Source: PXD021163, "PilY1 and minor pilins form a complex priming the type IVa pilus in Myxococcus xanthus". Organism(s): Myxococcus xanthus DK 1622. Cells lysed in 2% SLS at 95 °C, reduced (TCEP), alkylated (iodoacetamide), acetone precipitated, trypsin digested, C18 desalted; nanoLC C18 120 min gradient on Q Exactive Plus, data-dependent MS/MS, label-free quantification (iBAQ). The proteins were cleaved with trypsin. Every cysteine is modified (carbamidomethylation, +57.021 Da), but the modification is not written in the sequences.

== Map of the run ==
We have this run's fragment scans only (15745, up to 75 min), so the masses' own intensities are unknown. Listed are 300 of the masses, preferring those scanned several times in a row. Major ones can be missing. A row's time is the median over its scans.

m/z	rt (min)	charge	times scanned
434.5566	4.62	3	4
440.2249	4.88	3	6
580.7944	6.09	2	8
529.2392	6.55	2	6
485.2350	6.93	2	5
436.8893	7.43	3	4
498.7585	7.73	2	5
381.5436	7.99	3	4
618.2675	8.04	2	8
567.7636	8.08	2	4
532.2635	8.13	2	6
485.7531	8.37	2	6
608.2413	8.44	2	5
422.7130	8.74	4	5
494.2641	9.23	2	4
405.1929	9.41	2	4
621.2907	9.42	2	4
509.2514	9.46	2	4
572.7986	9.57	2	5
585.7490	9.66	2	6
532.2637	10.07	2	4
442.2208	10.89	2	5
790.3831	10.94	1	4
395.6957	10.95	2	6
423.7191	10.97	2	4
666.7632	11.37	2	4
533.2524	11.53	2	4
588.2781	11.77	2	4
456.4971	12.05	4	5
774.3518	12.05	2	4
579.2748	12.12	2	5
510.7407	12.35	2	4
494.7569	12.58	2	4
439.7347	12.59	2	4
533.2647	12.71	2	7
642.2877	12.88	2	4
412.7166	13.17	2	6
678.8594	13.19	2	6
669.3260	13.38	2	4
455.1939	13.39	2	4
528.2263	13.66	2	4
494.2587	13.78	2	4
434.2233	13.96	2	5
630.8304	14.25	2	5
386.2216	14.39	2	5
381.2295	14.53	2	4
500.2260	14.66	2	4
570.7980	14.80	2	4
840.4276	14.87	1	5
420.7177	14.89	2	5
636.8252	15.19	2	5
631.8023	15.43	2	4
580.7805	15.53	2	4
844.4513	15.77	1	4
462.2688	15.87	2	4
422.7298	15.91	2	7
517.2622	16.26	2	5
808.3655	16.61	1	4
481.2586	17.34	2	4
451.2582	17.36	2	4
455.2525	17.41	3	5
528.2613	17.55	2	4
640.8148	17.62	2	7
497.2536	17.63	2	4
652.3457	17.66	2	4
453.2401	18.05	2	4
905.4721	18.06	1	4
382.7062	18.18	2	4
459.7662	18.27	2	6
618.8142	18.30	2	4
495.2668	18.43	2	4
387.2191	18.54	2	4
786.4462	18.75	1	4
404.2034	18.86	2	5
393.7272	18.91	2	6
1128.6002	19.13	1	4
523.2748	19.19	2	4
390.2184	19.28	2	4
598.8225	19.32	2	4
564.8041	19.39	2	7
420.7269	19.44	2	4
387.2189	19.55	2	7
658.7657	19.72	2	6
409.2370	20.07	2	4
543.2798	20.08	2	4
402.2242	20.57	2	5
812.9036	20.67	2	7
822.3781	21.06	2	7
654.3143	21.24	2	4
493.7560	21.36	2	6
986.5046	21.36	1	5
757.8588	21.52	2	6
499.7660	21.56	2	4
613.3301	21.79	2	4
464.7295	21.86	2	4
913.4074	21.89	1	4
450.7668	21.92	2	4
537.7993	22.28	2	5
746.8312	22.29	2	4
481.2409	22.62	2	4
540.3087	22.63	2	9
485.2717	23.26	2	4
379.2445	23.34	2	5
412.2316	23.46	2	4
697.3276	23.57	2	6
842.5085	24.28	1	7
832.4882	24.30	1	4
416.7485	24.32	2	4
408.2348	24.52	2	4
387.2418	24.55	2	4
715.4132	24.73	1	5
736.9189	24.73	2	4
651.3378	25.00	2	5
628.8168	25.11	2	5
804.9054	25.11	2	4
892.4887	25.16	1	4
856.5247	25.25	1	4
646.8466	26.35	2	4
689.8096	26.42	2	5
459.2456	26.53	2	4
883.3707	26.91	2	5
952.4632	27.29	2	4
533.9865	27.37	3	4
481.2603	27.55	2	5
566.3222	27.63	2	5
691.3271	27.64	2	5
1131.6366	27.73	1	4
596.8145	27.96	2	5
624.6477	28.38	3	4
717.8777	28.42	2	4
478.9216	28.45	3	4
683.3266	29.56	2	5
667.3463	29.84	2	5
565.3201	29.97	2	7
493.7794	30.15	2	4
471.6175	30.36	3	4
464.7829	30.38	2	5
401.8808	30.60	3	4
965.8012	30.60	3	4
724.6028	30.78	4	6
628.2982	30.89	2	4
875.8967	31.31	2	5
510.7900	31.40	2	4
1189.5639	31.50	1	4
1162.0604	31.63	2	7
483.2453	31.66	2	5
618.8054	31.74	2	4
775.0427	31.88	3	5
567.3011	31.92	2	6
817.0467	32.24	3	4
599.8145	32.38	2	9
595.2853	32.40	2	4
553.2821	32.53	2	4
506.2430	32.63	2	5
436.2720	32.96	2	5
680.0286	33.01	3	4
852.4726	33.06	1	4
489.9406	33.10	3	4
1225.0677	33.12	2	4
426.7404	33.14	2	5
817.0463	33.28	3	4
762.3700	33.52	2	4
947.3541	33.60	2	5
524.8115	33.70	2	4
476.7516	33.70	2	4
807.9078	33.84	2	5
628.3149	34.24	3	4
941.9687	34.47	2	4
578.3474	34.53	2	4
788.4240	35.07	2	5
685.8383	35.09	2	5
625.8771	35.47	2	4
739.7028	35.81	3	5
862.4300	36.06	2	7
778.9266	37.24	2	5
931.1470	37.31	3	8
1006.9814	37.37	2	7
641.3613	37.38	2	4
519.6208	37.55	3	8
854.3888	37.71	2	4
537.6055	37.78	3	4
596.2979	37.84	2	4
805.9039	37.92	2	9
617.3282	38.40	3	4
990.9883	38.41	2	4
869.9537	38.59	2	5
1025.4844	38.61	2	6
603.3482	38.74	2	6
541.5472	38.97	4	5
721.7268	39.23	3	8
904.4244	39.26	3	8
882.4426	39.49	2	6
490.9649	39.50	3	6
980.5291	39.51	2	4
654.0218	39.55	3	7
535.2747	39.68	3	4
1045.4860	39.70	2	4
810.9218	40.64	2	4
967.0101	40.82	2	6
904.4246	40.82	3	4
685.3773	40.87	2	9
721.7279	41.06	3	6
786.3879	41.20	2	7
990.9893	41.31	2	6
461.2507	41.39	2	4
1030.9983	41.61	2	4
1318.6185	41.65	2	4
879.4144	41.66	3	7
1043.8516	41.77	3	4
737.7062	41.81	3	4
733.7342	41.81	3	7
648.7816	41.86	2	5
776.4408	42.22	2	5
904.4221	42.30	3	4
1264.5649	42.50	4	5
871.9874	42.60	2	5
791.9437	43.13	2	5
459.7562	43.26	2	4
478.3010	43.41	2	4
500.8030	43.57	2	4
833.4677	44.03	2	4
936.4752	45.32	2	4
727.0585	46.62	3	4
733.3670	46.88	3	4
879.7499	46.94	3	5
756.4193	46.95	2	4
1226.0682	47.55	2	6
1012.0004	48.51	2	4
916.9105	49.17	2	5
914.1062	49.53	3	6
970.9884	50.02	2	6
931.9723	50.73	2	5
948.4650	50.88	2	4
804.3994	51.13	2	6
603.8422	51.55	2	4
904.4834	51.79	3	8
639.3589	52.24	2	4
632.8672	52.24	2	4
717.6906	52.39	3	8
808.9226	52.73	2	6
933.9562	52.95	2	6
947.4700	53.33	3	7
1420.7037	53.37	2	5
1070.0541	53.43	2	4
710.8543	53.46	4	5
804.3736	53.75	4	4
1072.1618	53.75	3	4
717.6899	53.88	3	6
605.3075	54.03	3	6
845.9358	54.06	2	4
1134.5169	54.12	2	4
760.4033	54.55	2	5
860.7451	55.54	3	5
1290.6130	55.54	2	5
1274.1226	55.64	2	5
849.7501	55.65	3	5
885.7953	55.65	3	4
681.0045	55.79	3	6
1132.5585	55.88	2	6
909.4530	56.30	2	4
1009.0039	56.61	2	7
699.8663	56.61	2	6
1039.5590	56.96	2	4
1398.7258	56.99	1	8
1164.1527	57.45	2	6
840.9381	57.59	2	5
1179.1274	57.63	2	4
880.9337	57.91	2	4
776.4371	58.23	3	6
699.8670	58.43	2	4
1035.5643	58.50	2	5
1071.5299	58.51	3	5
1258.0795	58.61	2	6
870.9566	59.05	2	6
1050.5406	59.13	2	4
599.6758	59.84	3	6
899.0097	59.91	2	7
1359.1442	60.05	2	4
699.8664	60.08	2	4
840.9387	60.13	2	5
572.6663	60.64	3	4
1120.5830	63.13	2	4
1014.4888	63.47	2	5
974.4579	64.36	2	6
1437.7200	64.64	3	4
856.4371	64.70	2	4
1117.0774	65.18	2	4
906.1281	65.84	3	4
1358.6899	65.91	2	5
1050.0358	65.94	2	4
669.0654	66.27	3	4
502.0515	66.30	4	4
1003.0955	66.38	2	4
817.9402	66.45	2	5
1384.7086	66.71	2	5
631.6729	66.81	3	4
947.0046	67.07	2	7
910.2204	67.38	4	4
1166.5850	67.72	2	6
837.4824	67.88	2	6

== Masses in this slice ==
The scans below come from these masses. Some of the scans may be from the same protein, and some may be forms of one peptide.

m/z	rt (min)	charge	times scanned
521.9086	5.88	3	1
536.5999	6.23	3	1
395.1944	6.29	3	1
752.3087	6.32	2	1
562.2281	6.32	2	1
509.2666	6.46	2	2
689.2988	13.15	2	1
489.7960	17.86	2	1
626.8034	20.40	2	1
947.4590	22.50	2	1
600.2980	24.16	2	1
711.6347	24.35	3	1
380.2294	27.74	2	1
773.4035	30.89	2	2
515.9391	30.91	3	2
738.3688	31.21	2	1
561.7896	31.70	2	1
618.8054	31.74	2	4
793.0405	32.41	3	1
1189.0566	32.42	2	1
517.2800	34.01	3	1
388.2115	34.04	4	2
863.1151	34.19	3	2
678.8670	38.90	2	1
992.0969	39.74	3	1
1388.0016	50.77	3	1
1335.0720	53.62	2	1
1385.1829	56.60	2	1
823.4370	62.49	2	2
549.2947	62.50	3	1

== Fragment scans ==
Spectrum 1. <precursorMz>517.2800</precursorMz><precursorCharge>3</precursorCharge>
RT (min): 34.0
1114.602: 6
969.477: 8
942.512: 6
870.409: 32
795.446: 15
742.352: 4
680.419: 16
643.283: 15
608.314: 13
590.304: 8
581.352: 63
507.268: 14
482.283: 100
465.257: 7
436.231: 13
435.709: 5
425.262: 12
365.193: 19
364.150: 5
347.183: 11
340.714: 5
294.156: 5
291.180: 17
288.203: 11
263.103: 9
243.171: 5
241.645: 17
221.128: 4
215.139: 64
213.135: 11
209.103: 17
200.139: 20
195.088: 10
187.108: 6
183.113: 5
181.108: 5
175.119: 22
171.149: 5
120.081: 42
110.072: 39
Best match: NLHAATFDVVGHLR
Match probability: 99%
Protein: Lipoprotein (MXAN_2660, Q1D8Z4)
Assigned peaks: 110.072: immonium H, 120.081: immonium F, 175.119: y1, 181.108: internal-HA-28, 195.088: internal-GH, 200.139: a2, 209.103: internal-HA, 213.135: y3^2, 241.645: y4^2, 263.103: internal-FD, 288.203: y2, 291.180: y5^2, 294.156: internal-VGH, 340.714: y6^2, 347.183: b3-18, 364.150: internal-TFD, 365.193: b3, 425.262: y3, 435.709: b8^2, 436.231: b4, 465.257: y4-17, 482.283: y4, 507.268: b5, 581.352: y5, 590.304: b6-18, 608.314: b6, 680.419: y6, 795.446: y7, 870.409: b8, 942.512: y8, 969.477: b9, 1114.602: y10

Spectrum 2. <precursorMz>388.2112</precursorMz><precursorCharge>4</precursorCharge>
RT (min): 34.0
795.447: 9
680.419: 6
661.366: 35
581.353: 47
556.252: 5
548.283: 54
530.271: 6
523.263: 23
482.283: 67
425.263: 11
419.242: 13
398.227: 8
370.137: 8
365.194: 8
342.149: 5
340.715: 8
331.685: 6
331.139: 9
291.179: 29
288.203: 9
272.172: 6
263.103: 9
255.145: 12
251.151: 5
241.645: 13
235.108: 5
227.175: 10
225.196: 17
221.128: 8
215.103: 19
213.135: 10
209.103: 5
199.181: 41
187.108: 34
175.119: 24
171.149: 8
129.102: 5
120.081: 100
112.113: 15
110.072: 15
Same neutral mass as scan 1, at another charge and at about the same time. The peaks in common include that scan's y3^2, y4, y4^2, y5, y5^2, y6, y6^2 and y7.
Best match: NLHAATFDVVGHLR
Match probability: 99%
Protein: Lipoprotein (MXAN_2660, Q1D8Z4)
Assigned peaks: 110.072: immonium H, 120.081: immonium F, 175.119: y1, 187.108: internal-DV-28, 209.103: internal-HA, 213.135: y3^2, 215.103: internal-DV, 235.108: internal-FD-28, 241.645: y4^2, 251.151: internal-LH, 263.103: internal-FD, 288.203: y2, 291.179: y5^2, 340.715: y6^2, 365.194: b3, 398.227: y7^2, 425.263: y3, 482.283: y4, 581.353: y5, 680.419: y6, 795.447: y7

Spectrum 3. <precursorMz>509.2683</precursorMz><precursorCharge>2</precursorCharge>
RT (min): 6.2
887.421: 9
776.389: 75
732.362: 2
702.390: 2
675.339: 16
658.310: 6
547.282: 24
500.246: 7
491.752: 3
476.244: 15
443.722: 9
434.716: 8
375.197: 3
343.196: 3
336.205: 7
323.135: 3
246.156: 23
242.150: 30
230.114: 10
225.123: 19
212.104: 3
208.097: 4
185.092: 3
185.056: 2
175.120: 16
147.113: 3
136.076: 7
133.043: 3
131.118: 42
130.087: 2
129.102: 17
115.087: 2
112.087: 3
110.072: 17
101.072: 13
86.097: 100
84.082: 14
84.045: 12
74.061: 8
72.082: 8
Best match: LQTQATEAR
Match probability: 99%
Protein: Adventurous-gliding motility protein Z (aglZ, Q1D823)
Assigned peaks: 74.061: immonium T, 84.045: immonium E-18, 86.097: immonium L/I, 101.072: immonium Q, 112.087: immonium R-17, 175.120: y1, 225.123: b2-17, 230.114: y4-17^2, 242.150: b2, 246.156: y2, 343.196: b3, 375.197: y3, 443.722: y8-18^2, 476.244: y4, 547.282: y5, 658.310: y6-17, 675.339: y6, 776.389: y7, 887.421: y8-17

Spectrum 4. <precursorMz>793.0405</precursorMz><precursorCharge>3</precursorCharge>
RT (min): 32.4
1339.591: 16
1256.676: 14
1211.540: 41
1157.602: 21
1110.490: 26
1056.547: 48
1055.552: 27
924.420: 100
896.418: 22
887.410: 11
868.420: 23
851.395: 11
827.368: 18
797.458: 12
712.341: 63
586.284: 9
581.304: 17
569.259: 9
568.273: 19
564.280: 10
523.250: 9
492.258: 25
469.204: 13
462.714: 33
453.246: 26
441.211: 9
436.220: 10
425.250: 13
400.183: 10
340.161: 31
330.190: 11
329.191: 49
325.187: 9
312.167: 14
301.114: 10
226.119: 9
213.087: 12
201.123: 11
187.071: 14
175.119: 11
Best match: VGENSVPGANIQTGEPDGYYPGR
Match probability: 99%
Protein: Lipoprotein (MXAN_2660, Q1D8Z4)
Assigned peaks: 175.119: y1, 187.071: internal-GE, 213.087: internal-PD, 226.119: internal-PGA, 301.114: internal-GEN, 312.167: y3-17, 325.187: internal-VPGA, 329.191: y3, 340.161: internal-PGAN, 400.183: b4, 453.246: internal-PGANI, 462.714: y8^2, 469.204: b5-18, 492.258: y4, 568.273: b6-18, 569.259: b6-17, 581.304: internal-PGANIQ, 586.284: b6, 712.341: y6, 827.368: y7, 887.410: y17-18^2, 896.418: y17^2, 924.420: y8, 1110.490: y10, 1211.540: y11, 1339.591: y12

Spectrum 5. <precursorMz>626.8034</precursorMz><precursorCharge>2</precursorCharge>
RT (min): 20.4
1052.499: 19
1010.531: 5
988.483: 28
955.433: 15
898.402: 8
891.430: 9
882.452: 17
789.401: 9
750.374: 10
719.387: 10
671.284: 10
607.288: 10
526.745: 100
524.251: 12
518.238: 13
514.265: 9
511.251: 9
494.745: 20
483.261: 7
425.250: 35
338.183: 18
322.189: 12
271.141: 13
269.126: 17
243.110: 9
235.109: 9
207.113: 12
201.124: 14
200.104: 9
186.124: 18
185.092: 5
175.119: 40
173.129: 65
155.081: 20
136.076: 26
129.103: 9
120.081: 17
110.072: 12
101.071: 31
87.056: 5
Best match: TVPGNLM[+15.9949]GEYR
Match probability: 99%
Protein: Lipoprotein (MXAN_2660, Q1D8Z4)
Assigned peaks: 87.056: immonium N, 136.076: immonium Y, 155.081: internal-PG, 173.129: a2, 175.119: y1, 201.124: b2, 269.126: internal-PGN, 338.183: y2, 494.745: y9-64^2, 518.238: y9-17^2, 524.251: y4, 526.745: y9^2, 607.288: y5-64, 671.284: y5, 891.430: y8-64, 898.402: y7, 955.433: y8, 988.483: y9-64, 1052.499: y9

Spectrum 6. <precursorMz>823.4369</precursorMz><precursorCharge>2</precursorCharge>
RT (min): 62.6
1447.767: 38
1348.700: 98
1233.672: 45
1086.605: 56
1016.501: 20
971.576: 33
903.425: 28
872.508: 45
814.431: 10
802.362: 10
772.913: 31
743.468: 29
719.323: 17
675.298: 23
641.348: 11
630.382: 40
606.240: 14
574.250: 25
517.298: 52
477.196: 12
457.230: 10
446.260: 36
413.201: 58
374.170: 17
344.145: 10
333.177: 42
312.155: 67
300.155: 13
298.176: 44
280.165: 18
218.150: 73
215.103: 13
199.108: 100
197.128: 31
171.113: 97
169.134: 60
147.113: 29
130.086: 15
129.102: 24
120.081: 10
Best match: TPVDFDVEILALDAK
Match probability: 99%
Protein: Lipoprotein (MXAN_2660, Q1D8Z4)
Assigned peaks: 120.081: immonium F, 129.102: y1-18, 130.086: y1-17, 147.113: y1, 169.134: internal-PV-28, 171.113: a2, 197.128: internal-PV, 199.108: b2, 215.103: internal-VD, 218.150: y2, 280.165: b3-18, 298.176: b3, 300.155: internal-ALD, 312.155: internal-PVD, 333.177: y3, 344.145: internal-DVE, 413.201: b4, 446.260: y4, 457.230: internal-DVEI, 477.196: internal-VDFD, 517.298: y5, 574.250: internal-PVDFD, 630.382: y6, 675.298: b6, 743.468: y7, 772.913: y14^2, 814.431: prec-18^2, 872.508: y8, 971.576: y9, 1016.501: b9, 1086.605: y10, 1233.672: y11, 1348.700: y12, 1447.767: y13

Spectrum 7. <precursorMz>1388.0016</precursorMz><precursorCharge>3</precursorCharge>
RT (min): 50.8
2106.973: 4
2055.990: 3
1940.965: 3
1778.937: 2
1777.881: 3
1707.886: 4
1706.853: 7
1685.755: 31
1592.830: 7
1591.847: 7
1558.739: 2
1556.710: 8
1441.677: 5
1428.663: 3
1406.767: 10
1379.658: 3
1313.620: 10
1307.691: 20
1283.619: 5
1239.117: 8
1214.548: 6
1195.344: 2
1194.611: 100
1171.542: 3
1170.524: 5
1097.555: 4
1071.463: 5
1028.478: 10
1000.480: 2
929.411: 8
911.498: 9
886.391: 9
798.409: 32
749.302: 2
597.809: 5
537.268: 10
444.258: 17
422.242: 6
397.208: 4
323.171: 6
Best match: SGQLYGDAHVWVQDEPPQVDYADGQVIPGELPQEPATR
Match probability: 99%
Protein: Lipoprotein (MXAN_2660, Q1D8Z4)
Assigned peaks: 323.171: internal-PPQ, 397.208: internal-IPGE, 422.242: internal-PPQV, 444.258: y4, 537.268: internal-PPQVD, 597.809: y11^2, 798.409: y7, 911.498: y8, 929.411: b9, 1000.480: a10, 1028.478: b10, 1097.555: y10, 1194.611: y11, 1214.548: b11, 1239.117: y23^2, 1307.691: y12, 1313.620: b12, 1406.767: y13, 1441.677: b13, 1556.710: b14, 1558.739: y28-18^2, 1591.847: y15, 1685.755: b15, 1706.853: y16, 1940.965: y18, 2055.990: y19, 2106.973: b19

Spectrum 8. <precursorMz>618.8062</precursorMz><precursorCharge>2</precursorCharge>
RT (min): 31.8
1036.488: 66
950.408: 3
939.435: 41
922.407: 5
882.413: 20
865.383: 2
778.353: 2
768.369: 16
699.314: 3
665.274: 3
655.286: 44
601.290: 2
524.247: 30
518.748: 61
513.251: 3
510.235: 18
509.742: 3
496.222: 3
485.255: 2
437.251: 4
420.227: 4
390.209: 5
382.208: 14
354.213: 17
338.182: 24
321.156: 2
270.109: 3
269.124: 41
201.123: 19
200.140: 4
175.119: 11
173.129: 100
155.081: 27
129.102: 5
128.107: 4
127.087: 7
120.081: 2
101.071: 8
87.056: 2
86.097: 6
Against scan 5, the neutral mass is about 15.99 Da lighter. The peaks in common include scan 5's b2, y1, y2 and y4. Moved by the same mass, divided by the ion's charge: scan 5's y5 to 655.286, y7 to 882.413, y8 to 939.435, y9 to 1036.488, y9^2 to 518.748.
Best match: TVPGNLMGEYR
Match probability: 99%
Protein: Lipoprotein (MXAN_2660, Q1D8Z4)
Assigned peaks: 86.097: immonium L/I, 87.056: immonium N, 127.087: internal-PG-28, 155.081: internal-PG, 173.129: a2, 175.119: y1, 201.123: b2, 269.124: internal-PGN, 321.156: y2-17, 338.182: y2, 382.208: internal-PGNL, 509.742: y9-18^2, 510.235: y9-17^2, 513.251: internal-PGNLM, 518.748: y9^2, 524.247: y4, 655.286: y5, 768.369: y6, 865.383: y7-17, 882.413: y7, 922.407: y8-17, 939.435: y8, 1036.488: y9

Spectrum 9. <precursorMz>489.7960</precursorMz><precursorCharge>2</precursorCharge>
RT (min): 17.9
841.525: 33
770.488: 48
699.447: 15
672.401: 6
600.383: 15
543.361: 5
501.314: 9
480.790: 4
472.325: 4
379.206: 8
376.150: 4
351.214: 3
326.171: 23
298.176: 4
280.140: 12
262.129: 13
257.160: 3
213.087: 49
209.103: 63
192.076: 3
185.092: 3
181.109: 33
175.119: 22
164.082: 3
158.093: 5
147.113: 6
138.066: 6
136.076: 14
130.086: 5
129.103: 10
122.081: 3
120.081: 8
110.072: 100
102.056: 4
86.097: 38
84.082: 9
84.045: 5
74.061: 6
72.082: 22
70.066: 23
Best match: HAAVVGGLVR
Match probability: 99%
Protein: Carboxypeptidase regulatory-like domain-containing protein (MXAN_1927, Q1DB02)
Assigned peaks: 72.082: immonium V, 86.097: immonium L/I, 110.072: immonium H, 158.093: y1-17, 175.119: y1, 181.109: a2, 209.103: b2, 257.160: y2-17, 262.129: b3-18, 280.140: b3, 351.214: a4, 379.206: b4, 480.790: prec-18^2, 501.314: y5, 600.383: y6, 699.447: y7, 770.488: y8, 841.525: y9

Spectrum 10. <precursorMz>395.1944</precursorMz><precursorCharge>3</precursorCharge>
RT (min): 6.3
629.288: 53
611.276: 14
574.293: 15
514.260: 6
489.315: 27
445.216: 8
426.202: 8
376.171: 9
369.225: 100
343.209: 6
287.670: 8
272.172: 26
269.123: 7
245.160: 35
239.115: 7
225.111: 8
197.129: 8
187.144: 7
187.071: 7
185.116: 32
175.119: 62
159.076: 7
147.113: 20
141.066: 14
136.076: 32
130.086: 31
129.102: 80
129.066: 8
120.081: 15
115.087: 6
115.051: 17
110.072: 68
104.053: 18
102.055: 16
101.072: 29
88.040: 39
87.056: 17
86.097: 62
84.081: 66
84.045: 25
Best match: ERVEDADPPR
Match probability: 99%
Protein: Transglutaminase-like superfamily domain protein (MXAN_5953, Q1CZT3)
Assigned peaks: 84.045: immonium E-18, 88.040: immonium D, 102.055: a1, 175.119: y1, 185.116: y3^2, 269.123: b2-17, 272.172: y2, 369.225: y3, 514.260: b4, 611.276: b5-18, 629.288: b5

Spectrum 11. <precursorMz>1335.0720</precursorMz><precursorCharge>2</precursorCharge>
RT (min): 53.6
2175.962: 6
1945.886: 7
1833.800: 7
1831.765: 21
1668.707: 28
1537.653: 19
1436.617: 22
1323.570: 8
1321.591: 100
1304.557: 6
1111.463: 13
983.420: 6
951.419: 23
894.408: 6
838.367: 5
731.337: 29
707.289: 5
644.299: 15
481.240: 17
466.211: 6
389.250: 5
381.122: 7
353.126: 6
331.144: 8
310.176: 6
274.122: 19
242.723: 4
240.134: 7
Best match: LCGYSGSLYMTDPLCGYSYGNYK
Match probability: 99%
Protein: Lipoprotein (MXAN_2660, Q1D8Z4)
Assigned peaks: 274.122: b2, 310.176: y2, 331.144: b3, 381.122: internal-CGY, 481.240: y4, 644.299: y5, 707.289: b7-18, 731.337: y6, 838.367: b8, 894.408: y7, 951.419: y8, 983.420: b9-18, 1111.463: y9, 1304.557: y11-17, 1321.591: y11, 1436.617: y12, 1537.653: y13, 1668.707: y14, 1831.765: y15, 2175.962: y19

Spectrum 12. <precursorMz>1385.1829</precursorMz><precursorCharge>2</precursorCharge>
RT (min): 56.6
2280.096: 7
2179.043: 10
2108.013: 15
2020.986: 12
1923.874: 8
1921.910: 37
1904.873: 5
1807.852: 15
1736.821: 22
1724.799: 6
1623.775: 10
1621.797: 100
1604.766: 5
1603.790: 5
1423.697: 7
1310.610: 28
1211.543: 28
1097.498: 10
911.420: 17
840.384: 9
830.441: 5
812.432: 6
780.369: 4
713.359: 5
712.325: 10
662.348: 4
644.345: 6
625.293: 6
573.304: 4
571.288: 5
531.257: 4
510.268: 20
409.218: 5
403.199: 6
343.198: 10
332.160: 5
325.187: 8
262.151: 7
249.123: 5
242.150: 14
Best match: IQTFTASVNADPTIVNWAQSDTFSR
Match probability: 99%
Protein: Lipoprotein (MXAN_2660, Q1D8Z4)
Assigned peaks: 242.150: b2, 249.123: internal-TF, 262.151: y2, 325.187: b3-18, 343.198: b3, 409.218: y3, 510.268: y4, 573.304: b5-18, 625.293: y5, 644.345: b6-18, 662.348: b6, 712.325: y6, 830.441: b8-18, 840.384: y7, 911.420: y8, 1097.498: y9, 1211.543: y10, 1310.610: y11, 1423.697: y12, 1603.790: y14-18, 1604.766: y14-17, 1621.797: y14, 1736.821: y15, 1807.852: y16, 1904.873: y17-17, 1921.910: y17, 2020.986: y18, 2108.013: y19, 2179.043: y20, 2280.096: y21

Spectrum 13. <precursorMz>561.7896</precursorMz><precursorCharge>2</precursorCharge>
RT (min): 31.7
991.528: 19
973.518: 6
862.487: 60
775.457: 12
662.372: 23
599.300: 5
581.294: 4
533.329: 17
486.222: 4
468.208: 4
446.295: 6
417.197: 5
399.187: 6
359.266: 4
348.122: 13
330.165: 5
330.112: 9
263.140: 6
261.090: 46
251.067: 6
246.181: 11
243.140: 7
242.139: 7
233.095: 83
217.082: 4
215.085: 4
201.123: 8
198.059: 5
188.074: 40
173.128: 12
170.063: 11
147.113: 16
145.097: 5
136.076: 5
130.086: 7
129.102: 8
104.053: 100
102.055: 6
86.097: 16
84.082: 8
Best match: MESLESSLVK
Match probability: 99%
Protein: Lipoprotein (MXAN_2660, Q1D8Z4)
Assigned peaks: 84.082: immonium K-17, 86.097: immonium L/I, 102.055: immonium E, 104.053: immonium M, 129.102: y1-18, 130.086: y1-17, 147.113: y1, 173.128: internal-SL-28, 201.123: internal-SL, 217.082: internal-ES, 233.095: a2, 246.181: y2, 261.090: b2, 330.112: b3-18, 330.165: internal-ESL, 348.122: b3, 359.266: y3, 417.197: internal-SLES, 446.295: y4, 533.329: y5, 662.372: y6, 775.457: y7, 862.487: y8, 973.518: y9-18, 991.528: y9

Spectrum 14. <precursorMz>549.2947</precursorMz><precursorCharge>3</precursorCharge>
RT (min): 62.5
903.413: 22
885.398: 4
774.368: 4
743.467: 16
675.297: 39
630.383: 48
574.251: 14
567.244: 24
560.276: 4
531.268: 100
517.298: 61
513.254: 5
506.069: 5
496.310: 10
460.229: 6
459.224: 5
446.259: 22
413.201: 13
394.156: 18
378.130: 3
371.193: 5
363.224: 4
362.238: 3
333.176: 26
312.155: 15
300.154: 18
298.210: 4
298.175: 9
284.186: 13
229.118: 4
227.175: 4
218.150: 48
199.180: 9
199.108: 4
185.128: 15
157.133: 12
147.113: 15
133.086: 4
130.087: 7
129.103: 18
The same neutral mass as scan 6, at another charge and at about the same time. Recurring here: that scan's b6, y1, y2, y3, y4, y5, y6 and y7.
Best match: TPVDFDVEILALDAK
Match probability: 99%
Protein: Lipoprotein (MXAN_2660, Q1D8Z4)
Assigned peaks: 129.103: y1-18, 130.087: y1-17, 147.113: y1, 157.133: internal-LA-28, 185.128: internal-LA, 199.108: b2, 199.180: internal-IL-28, 218.150: y2, 227.175: internal-IL, 229.118: internal-VE, 298.175: b3, 298.210: internal-ILA, 300.154: internal-ALD, 312.155: internal-PVD, 333.176: y3, 371.193: internal-ALDA, 378.130: internal-DFD, 413.201: b4, 446.259: y4, 459.224: internal-PVDF, 517.298: y5, 560.276: b5, 574.251: internal-PVDFD, 630.383: y6, 675.297: b6, 743.467: y7, 774.368: b7, 885.398: b8-18, 903.413: b8

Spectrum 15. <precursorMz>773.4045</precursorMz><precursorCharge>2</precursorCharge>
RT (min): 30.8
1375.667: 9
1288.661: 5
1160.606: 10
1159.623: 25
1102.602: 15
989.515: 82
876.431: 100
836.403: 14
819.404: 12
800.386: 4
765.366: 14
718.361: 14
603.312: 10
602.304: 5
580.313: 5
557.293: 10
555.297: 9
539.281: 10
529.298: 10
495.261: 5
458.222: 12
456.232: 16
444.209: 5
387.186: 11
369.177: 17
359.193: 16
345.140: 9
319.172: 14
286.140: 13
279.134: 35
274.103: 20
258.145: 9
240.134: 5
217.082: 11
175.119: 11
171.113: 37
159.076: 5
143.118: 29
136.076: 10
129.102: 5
Best match: VASEGIIGTYVHSGR
Match probability: 99%
Protein: Elongation factor Ts (tsf, Q1D1I0)
Assigned peaks: 136.076: immonium Y, 143.118: a2, 159.076: internal-AS, 171.113: b2, 175.119: y1, 217.082: internal-SE, 240.134: b3-18, 258.145: b3, 274.103: internal-SEG, 319.172: y3, 345.140: internal-ASEG, 359.193: a4, 369.177: b4-18, 387.186: b4, 444.209: b5, 456.232: y4, 495.261: y9^2, 529.298: a6, 539.281: b6-18, 555.297: y5, 557.293: b6, 580.313: y11^2, 718.361: y6, 819.404: y7, 876.431: y8, 989.515: y9, 1102.602: y10, 1159.623: y11, 1288.661: y12

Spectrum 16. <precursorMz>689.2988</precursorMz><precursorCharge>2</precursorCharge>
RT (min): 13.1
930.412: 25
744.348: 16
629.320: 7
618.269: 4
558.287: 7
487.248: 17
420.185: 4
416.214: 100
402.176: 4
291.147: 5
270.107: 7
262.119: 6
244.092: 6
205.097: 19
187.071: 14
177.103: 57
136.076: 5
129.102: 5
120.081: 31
Best match: GFGGEGEDAAAPGDK
Match probability: 99%
Protein: Sec-independent protein translocase protein TatA (tatA, Q1D854)
Assigned peaks: 120.081: immonium F, 129.102: y1-18, 177.103: a2, 187.071: internal-GE, 205.097: b2, 244.092: internal-GGE, 262.119: b3, 270.107: internal-PGD, 416.214: y4, 487.248: y5, 558.287: y6, 629.320: y7, 744.348: y8, 930.412: y10

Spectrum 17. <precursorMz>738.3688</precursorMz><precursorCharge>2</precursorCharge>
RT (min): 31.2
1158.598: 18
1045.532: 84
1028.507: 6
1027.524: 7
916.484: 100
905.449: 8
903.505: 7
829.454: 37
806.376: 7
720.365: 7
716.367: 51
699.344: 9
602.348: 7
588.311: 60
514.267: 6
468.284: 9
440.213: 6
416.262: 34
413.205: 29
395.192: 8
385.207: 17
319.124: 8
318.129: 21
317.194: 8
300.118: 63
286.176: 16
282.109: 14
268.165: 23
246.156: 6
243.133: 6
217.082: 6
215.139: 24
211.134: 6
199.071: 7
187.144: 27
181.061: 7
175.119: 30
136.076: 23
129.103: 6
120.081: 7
Best match: ESTIESLQGDVAAR
Match probability: 99%
Protein: Adventurous-gliding motility protein Z (aglZ, Q1D823)
Assigned peaks: 175.119: y1, 187.144: internal-TI-28, 199.071: b2-18, 215.139: internal-TI, 217.082: b2, 243.133: internal-IE, 246.156: y2, 300.118: b3-18, 317.194: y3, 318.129: b3, 413.205: b4-18, 416.262: y4, 514.267: y5-17, 588.311: y6, 699.344: y7-17, 716.367: y7, 829.454: y8, 916.484: y9, 1027.524: y10-18, 1028.507: y10-17, 1045.532: y10

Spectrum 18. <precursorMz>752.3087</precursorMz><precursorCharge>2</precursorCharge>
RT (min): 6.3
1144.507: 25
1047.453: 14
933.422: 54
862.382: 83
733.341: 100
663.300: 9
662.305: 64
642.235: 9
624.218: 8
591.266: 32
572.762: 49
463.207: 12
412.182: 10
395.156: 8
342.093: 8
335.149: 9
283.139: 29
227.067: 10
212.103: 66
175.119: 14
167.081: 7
Best match: EDDPNAEAAQQCR
Match probability: 99%
Protein: Lipoprotein (MXAN_2660, Q1D8Z4)
Assigned peaks: 175.119: y1, 212.103: internal-PN, 227.067: b2-18, 283.139: internal-PNA, 335.149: y2, 342.093: b3-18, 412.182: internal-PNAE, 463.207: y3, 572.762: y10^2, 591.266: y4, 624.218: b6-18, 642.235: b6, 662.305: y5, 733.341: y6, 862.382: y7, 933.422: y8, 1047.453: y9, 1144.507: y10

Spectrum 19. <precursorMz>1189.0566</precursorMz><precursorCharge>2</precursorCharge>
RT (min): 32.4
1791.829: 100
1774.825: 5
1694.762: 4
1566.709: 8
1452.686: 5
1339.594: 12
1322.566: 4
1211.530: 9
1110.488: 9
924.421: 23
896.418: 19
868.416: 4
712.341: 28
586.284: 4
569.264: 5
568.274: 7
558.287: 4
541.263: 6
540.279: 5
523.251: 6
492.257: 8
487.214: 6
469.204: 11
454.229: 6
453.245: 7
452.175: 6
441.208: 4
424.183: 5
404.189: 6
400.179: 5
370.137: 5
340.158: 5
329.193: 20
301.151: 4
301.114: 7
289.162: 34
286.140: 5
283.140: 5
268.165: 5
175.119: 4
The same neutral mass as scan 4, in a different charge state and at about the same time. The peaks in common include that scan's y3, y4, y6, y8, y10, y11, y12 and y17^2.
Best match: VGENSVPGANIQTGEPDGYYPGR
Match probability: 99%
Protein: Lipoprotein (MXAN_2660, Q1D8Z4)
Assigned peaks: 175.119: y1, 283.140: internal-NSV-18, 286.140: b3, 301.114: internal-GEN, 301.151: internal-NSV, 329.193: y3, 400.179: b4, 453.245: internal-PGANI, 469.204: b5-18, 487.214: b5, 492.257: y4, 558.287: a6, 568.274: b6-18, 586.284: b6, 712.341: y6, 896.418: y17^2, 924.421: y8, 1110.488: y10, 1211.530: y11, 1322.566: y12-17, 1339.594: y12, 1452.686: y13, 1566.709: y14, 1694.762: y16, 1791.829: y17

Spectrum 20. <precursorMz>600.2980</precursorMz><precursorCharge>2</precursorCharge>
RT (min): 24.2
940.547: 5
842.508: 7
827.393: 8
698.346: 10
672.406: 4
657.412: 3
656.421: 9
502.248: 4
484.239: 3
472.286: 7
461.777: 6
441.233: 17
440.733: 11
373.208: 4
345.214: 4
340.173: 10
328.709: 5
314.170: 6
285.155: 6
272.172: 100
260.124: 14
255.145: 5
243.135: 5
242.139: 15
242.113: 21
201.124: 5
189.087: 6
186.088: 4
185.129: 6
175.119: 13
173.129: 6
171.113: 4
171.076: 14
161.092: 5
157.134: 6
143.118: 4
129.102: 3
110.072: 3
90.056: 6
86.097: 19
Best match: TSALEVPDDPR
Match probability: 99%
Protein: Uncharacterized protein (MXAN_5697, Q1D0I8)
Assigned peaks: 86.097: immonium L/I, 157.134: internal-AL-28, 161.092: a2, 171.076: b2-18, 175.119: y1, 185.129: internal-AL, 189.087: b2, 242.113: b3-18, 243.135: internal-LE, 255.145: y2-17, 260.124: b3, 272.172: y2, 314.170: internal-ALE, 345.214: a4, 373.208: b4, 484.239: b5-18, 502.248: b5, 698.346: y6, 827.393: y7

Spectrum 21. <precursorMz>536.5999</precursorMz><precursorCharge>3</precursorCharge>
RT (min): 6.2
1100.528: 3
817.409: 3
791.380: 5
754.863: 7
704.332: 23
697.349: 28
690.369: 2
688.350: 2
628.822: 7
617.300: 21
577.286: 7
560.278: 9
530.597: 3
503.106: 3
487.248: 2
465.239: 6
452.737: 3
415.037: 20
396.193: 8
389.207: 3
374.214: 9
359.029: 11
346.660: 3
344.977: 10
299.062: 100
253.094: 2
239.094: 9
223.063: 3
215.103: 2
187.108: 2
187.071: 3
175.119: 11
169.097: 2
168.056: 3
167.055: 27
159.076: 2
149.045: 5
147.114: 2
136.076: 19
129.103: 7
Best match: VDHRPGELSGGEAQR
Match probability: 99%
Protein: Lipoprotein-releasing system ATP-binding protein LolD (lolD, Q1D382)
Assigned peaks: 175.119: y1, 187.108: a2, 215.103: b2, 374.214: y3, 396.193: b7^2, 452.737: b8^2, 465.239: y13^3, 487.248: b9-18^2, 530.597: prec-18^3, 560.278: y5, 617.300: y6, 628.822: y12^2, 688.350: y13-18^2, 697.349: y13^2, 704.332: y7, 754.863: y14^2, 791.380: b7, 817.409: y8, 1100.528: y11

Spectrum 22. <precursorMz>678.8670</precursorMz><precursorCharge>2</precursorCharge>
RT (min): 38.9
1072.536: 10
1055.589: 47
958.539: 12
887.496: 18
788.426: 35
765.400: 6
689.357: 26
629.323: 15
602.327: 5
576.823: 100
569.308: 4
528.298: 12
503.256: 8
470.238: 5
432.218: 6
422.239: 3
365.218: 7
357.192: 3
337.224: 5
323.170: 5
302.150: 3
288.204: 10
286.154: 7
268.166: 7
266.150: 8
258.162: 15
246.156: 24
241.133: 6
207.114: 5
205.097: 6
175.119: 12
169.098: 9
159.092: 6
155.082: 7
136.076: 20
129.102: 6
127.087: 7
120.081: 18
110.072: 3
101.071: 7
Best match: FGPPAVVSVAGEAR
Match probability: 99%
Protein: Uncharacterized protein (MXAN_5697, Q1D0I8)
Assigned peaks: 120.081: immonium F, 127.087: internal-GP-28, 155.082: internal-GP, 169.098: internal-PA, 175.119: y1, 205.097: b2, 246.156: y2, 266.150: internal-PPA, 268.166: internal-PAV, 302.150: b3, 323.170: internal-GPPA, 357.192: y3-18, 365.218: internal-PPAV, 432.218: y4, 470.238: b5, 503.256: y5, 528.298: y11^2, 569.308: b6, 576.823: y12^2, 602.327: y6, 689.357: y7, 788.426: y8, 887.496: y9, 958.539: y10, 1055.589: y11

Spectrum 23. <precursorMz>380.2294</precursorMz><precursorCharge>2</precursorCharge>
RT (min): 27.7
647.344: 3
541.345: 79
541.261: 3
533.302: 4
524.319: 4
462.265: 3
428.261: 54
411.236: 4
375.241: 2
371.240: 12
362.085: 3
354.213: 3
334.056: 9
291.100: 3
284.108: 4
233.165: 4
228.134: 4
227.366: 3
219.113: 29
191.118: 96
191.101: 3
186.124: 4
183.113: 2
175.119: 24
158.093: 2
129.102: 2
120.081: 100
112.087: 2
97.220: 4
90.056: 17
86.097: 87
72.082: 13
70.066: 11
Best match: AFLGPVR
Match probability: 99%
Protein: Carboxypeptidase regulatory-like domain-containing protein (MXAN_1927, Q1DB02)
Assigned peaks: 70.066: immonium P, 72.082: immonium V, 86.097: immonium L/I, 112.087: immonium R-17, 120.081: immonium F, 158.093: y1-17, 175.119: y1, 191.118: a2, 219.113: b2, 354.213: y3-17, 371.240: y3, 411.236: y4-17, 428.261: y4, 524.319: y5-17, 541.345: y5

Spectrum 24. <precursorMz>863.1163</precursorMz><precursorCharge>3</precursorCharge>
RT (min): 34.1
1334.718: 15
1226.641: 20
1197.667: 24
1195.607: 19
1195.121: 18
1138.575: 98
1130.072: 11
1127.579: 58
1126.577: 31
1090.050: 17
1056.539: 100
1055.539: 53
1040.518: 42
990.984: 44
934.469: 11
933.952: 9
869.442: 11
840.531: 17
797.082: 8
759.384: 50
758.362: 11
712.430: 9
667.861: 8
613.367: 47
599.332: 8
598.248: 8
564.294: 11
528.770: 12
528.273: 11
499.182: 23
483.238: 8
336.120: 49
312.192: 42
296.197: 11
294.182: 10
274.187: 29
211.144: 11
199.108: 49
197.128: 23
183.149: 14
Best match: TPLPVVNECATAHGGQDKVPLEVR
Match probability: 99%
Protein: Lipoprotein (MXAN_2660, Q1D8Z4)
Assigned peaks: 183.149: internal-PL-28, 197.128: internal-PV, 199.108: b2, 211.144: internal-PL, 274.187: y2, 294.182: b3-18, 296.197: internal-PVV, 312.192: b3, 599.332: y11^2, 613.367: y5, 667.861: y12^2, 712.430: y6, 759.384: y21^3, 797.082: y22^3, 840.531: y7, 869.442: y16^2, 933.952: y17^2, 990.984: y18^2, 1040.518: y19^2, 1090.050: y20^2, 1130.072: y21-17^2, 1138.575: y21^2, 1195.121: y22^2, 1197.667: y11, 1334.718: y12
Likely also present: DGYYVAPTVFQGHNR (2+), giving 336.120: b3, 499.182: b4, 598.248: b5, 1055.539: y9, 1126.577: y10

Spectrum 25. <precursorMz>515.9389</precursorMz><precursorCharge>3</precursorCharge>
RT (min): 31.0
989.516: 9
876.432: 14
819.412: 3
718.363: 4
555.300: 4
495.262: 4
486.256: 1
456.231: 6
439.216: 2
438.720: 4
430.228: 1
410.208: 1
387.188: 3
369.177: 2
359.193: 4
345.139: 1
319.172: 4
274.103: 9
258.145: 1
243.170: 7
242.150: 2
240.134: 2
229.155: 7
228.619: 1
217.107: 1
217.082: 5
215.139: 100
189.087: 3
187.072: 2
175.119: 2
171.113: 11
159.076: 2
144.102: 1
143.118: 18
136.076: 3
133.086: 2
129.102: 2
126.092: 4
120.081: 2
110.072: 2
Same neutral mass as scan 15, at another charge and at about the same time. Shared peaks include scan 15's y3, y4, y5, y6, y7, y8, y9 and y9^2.
Best match: VASEGIIGTYVHSGR
Match probability: 99%
Protein: Elongation factor Ts (tsf, Q1D1I0)
Assigned peaks: 110.072: immonium H, 136.076: immonium Y, 143.118: a2, 171.113: b2, 175.119: y1, 228.619: y4^2, 240.134: b3-18, 258.145: b3, 274.103: internal-SEG, 319.172: y3, 345.139: internal-ASEG, 359.193: a4, 369.177: b4-18, 387.188: b4, 410.208: y7^2, 430.228: y12^3, 438.720: y8^2, 456.231: y4, 486.256: y9-18^2, 495.262: y9^2, 555.300: y5, 718.363: y6, 819.412: y7, 876.432: y8, 989.516: y9

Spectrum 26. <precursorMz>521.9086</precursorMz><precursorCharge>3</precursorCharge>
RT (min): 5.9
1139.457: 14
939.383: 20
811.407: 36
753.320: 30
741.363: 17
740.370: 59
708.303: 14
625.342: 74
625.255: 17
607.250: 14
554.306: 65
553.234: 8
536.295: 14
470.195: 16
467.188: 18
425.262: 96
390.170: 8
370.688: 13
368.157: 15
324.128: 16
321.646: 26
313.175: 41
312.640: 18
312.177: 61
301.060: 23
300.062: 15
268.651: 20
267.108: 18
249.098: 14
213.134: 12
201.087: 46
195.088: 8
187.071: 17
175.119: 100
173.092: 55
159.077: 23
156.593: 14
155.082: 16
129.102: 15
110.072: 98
Best match: AEEHGTQADAEIHR
Match probability: 99%
Protein: Adventurous-gliding motility protein Z (aglZ, Q1D823)
Assigned peaks: 110.072: immonium H, 156.593: y2^2, 159.077: internal-GT, 173.092: a2, 175.119: y1, 187.071: internal-AD, 195.088: internal-HG, 201.087: b2, 213.134: y3^2, 249.098: internal-EH-18, 267.108: internal-EH, 268.651: y4-18^2, 312.177: y2, 313.175: y5^2, 324.128: internal-EHG, 368.157: b7-18^2, 370.688: y6^2, 425.262: y3, 467.188: b4, 470.195: b9^2, 536.295: y4-18, 554.306: y4, 607.250: b6-18, 625.255: b6, 625.342: y5, 740.370: y6, 753.320: b7, 811.407: y7, 939.383: b9, 1139.457: b11

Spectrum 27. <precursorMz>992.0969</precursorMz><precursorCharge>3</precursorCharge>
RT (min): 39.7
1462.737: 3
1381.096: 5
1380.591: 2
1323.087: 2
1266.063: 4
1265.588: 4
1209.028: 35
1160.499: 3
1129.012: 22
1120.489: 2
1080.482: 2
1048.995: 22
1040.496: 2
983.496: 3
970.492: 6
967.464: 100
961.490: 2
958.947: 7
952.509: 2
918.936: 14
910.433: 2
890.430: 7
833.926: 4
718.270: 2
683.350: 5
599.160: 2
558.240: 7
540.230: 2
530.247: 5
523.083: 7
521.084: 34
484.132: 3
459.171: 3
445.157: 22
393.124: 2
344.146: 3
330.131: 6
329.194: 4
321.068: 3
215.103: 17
Best match: DVDDICCYPGPGMECPRPIRPCVNP
Match probability: 90%
Protein: Lipoprotein (MXAN_2660, Q1D8Z4)
Assigned peaks: 215.103: b2, 321.068: internal-CC, 330.131: b3, 344.146: internal-DDI, 445.157: b4, 484.132: internal-CCY, 530.247: a5, 540.230: b5-18, 558.240: b5, 683.350: y11^2, 718.270: b6, 890.430: y15^2, 910.433: y16-17^2, 918.936: y16^2, 952.509: y8, 958.947: y17-17^2, 967.464: y17^2, 1040.496: y18-17^2, 1048.995: y18^2, 1120.489: y19-17^2, 1129.012: y19^2, 1209.028: y20^2, 1265.588: y21^2, 1323.087: y22^2, 1380.591: y23^2, 1381.096: y23^2 M+1

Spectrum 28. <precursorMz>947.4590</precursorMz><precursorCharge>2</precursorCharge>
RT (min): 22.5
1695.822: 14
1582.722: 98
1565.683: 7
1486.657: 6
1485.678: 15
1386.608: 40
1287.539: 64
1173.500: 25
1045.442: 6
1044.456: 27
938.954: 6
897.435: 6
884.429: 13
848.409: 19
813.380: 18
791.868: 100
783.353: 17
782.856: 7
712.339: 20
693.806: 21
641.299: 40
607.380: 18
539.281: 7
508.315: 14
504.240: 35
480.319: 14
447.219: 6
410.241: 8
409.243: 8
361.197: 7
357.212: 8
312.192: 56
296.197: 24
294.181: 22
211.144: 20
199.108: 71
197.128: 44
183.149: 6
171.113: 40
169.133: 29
Relative to scan 24, this peptide measures about 693.42 Da lighter. Shared peaks include scan 24's b2 and b3. Moved by the same mass, divided by the ion's charge: that scan's y11 to 504.240 (y5 here), y12 to 641.299 (y6 here), y19^2 to 693.806 (y13^2 here), y21^2 to 791.868 (y15^2 here), y22^2 to 848.409 (y16^2 here).
Best match: TPLPVVNECATAHGGQDK
Match probability: 99%
Protein: Lipoprotein (MXAN_2660, Q1D8Z4)
Assigned peaks: 169.133: internal-PV-28, 171.113: a2, 183.149: internal-PL-28, 197.128: internal-PV, 199.108: b2, 211.144: internal-PL, 294.181: b3-18, 296.197: internal-PVV, 312.192: b3, 409.243: b4, 410.241: internal-PVVN, 447.219: y4, 480.319: a5, 504.240: y5, 508.315: b5, 539.281: internal-PVVNE, 607.380: b6, 641.299: y6, 693.806: y13^2, 712.339: y7, 782.856: y15-18^2, 783.353: y15-17^2, 791.868: y15^2, 813.380: y8, 848.409: y16^2, 884.429: y9, 938.954: prec-17^2, 1044.456: y10, 1173.500: y11, 1287.539: y12, 1386.608: y13, 1485.678: y14, 1565.683: y15-17, 1582.722: y15, 1695.822: y16

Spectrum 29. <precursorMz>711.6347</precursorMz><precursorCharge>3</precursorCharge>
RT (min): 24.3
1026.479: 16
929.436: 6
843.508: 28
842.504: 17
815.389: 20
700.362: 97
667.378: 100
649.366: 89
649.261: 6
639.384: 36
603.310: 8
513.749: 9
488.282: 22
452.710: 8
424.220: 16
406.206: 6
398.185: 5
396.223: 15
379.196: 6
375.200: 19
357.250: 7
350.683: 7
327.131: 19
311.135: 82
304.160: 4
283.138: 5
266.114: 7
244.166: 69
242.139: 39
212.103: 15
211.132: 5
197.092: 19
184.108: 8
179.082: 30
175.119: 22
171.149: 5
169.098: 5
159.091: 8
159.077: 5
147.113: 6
Best match: AGTWGSCGTDNPNDPDIAER
Match probability: 90%
Protein: Lipoprotein (MXAN_2660, Q1D8Z4)
Assigned peaks: 159.091: immonium W, 175.119: y1, 212.103: b3-18, 304.160: y2, 327.131: internal-DNP, 350.683: y6^2, 375.200: y3, 398.185: b4-18, 488.282: y4, 513.749: y9^2, 603.310: y5, 700.362: y6, 815.389: y7, 929.436: y8, 1026.479: y9

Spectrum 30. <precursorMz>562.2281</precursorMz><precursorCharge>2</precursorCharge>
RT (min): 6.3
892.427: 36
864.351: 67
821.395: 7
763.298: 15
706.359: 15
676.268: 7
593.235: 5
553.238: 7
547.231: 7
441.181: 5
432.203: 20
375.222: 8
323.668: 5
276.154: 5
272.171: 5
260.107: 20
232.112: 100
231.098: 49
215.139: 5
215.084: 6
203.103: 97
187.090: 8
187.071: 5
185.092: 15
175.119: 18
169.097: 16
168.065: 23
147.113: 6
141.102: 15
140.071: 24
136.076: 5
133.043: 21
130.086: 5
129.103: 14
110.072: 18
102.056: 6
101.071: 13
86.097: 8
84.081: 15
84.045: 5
Best match: CVTSEDCPR
Match probability: 99%
Protein: Lipoprotein (MXAN_0375, Q1DFC4)
Assigned peaks: 84.045: immonium E-18, 102.056: immonium E, 133.043: a1, 175.119: y1, 232.112: a2, 260.107: b2, 272.171: y2, 432.203: y3, 547.231: y4, 676.268: y5, 763.298: y6, 864.351: y7

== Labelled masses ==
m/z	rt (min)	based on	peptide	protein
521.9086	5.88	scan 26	AEEHGTQADAEIHR	aglZ
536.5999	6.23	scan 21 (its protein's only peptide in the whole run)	VDHRPGELSGGEAQR	lolD (rests on one peptide)
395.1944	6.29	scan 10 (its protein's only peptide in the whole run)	ERVEDADPPR	Transglutaminase-like superfamily domain protein (Q1CZT3) (rests on one peptide)
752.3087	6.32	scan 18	EDDPNAEAAQQCR	Lipoprotein (Q1D8Z4)
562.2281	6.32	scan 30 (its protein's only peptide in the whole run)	CVTSEDCPR	Lipoprotein (Q1DFC4) (rests on one peptide)
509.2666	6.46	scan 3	LQTQATEAR	aglZ
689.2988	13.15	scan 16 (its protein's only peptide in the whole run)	GFGGEGEDAAAPGDK	tatA (rests on one peptide)
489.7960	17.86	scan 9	HAAVVGGLVR	Carboxypeptidase regulatory-like domain-containing protein (Q1DB02)
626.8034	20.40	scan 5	TVPGNLM[+15.9949]GEYR	Lipoprotein (Q1D8Z4)
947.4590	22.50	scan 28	TPLPVVNECATAHGGQDK	Lipoprotein (Q1D8Z4)
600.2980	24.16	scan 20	TSALEVPDDPR	Uncharacterized protein (Q1D0I8)
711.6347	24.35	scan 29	AGTWGSCGTDNPNDPDIAER	Lipoprotein (Q1D8Z4)
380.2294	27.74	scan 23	AFLGPVR	Carboxypeptidase regulatory-like domain-containing protein (Q1DB02)
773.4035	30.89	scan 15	VASEGIIGTYVHSGR	tsf
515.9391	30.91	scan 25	VASEGIIGTYVHSGR	tsf
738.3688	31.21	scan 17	ESTIESLQGDVAAR	aglZ
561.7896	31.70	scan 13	MESLESSLVK	Lipoprotein (Q1D8Z4)
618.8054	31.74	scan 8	TVPGNLMGEYR	Lipoprotein (Q1D8Z4)
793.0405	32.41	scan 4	VGENSVPGANIQTGEPDGYYPGR	Lipoprotein (Q1D8Z4)
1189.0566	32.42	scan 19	VGENSVPGANIQTGEPDGYYPGR	Lipoprotein (Q1D8Z4)
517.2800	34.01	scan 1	NLHAATFDVVGHLR	Lipoprotein (Q1D8Z4)
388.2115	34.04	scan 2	NLHAATFDVVGHLR	Lipoprotein (Q1D8Z4)
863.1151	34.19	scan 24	TPLPVVNECATAHGGQDKVPLEVR	Lipoprotein (Q1D8Z4)
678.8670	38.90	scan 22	FGPPAVVSVAGEAR	Uncharacterized protein (Q1D0I8)
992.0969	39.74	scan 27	DVDDICCYPGPGMECPRPIRPCVNP	Lipoprotein (Q1D8Z4)
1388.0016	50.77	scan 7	SGQLYGDAHVWVQDEPPQVDYADGQVIPGELPQEPATR	Lipoprotein (Q1D8Z4)
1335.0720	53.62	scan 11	LCGYSGSLYMTDPLCGYSYGNYK	Lipoprotein (Q1D8Z4)
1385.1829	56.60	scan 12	IQTFTASVNADPTIVNWAQSDTFSR	Lipoprotein (Q1D8Z4)
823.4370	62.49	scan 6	TPVDFDVEILALDAK	Lipoprotein (Q1D8Z4)
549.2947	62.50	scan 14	TPVDFDVEILALDAK	Lipoprotein (Q1D8Z4)

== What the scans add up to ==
- Scans 1, 2, 4, 5, 6, 7, 8, 11, 12, 13, 14, 18, 19, 24, 27, 28 and 29: 13 peptides of Lipoprotein (MXAN_2660, Q1D8Z4). These scans cover residues 43-66, 78-92, 107-117, 134-171, 257-279, 351-383, 413-432, 484-508, 591-617 and 632-656 of its 656 residues.
- Scans 3, 17 and 26: 3 peptides of Adventurous-gliding motility protein Z (aglZ, Q1D823). These scans cover residues 435-448, 653-666 and 1054-1062 of its 1395 residues.
- Scans 9 and 23: 2 peptides of Carboxypeptidase regulatory-like domain-containing protein (MXAN_1927, Q1DB02). These scans cover residues 150-156 and 185-194 of its 548 residues.
- Scans 20 and 22: 2 peptides of Uncharacterized protein (MXAN_5697, Q1D0I8). These scans cover residues 124-134 and 205-218 of its 259 residues.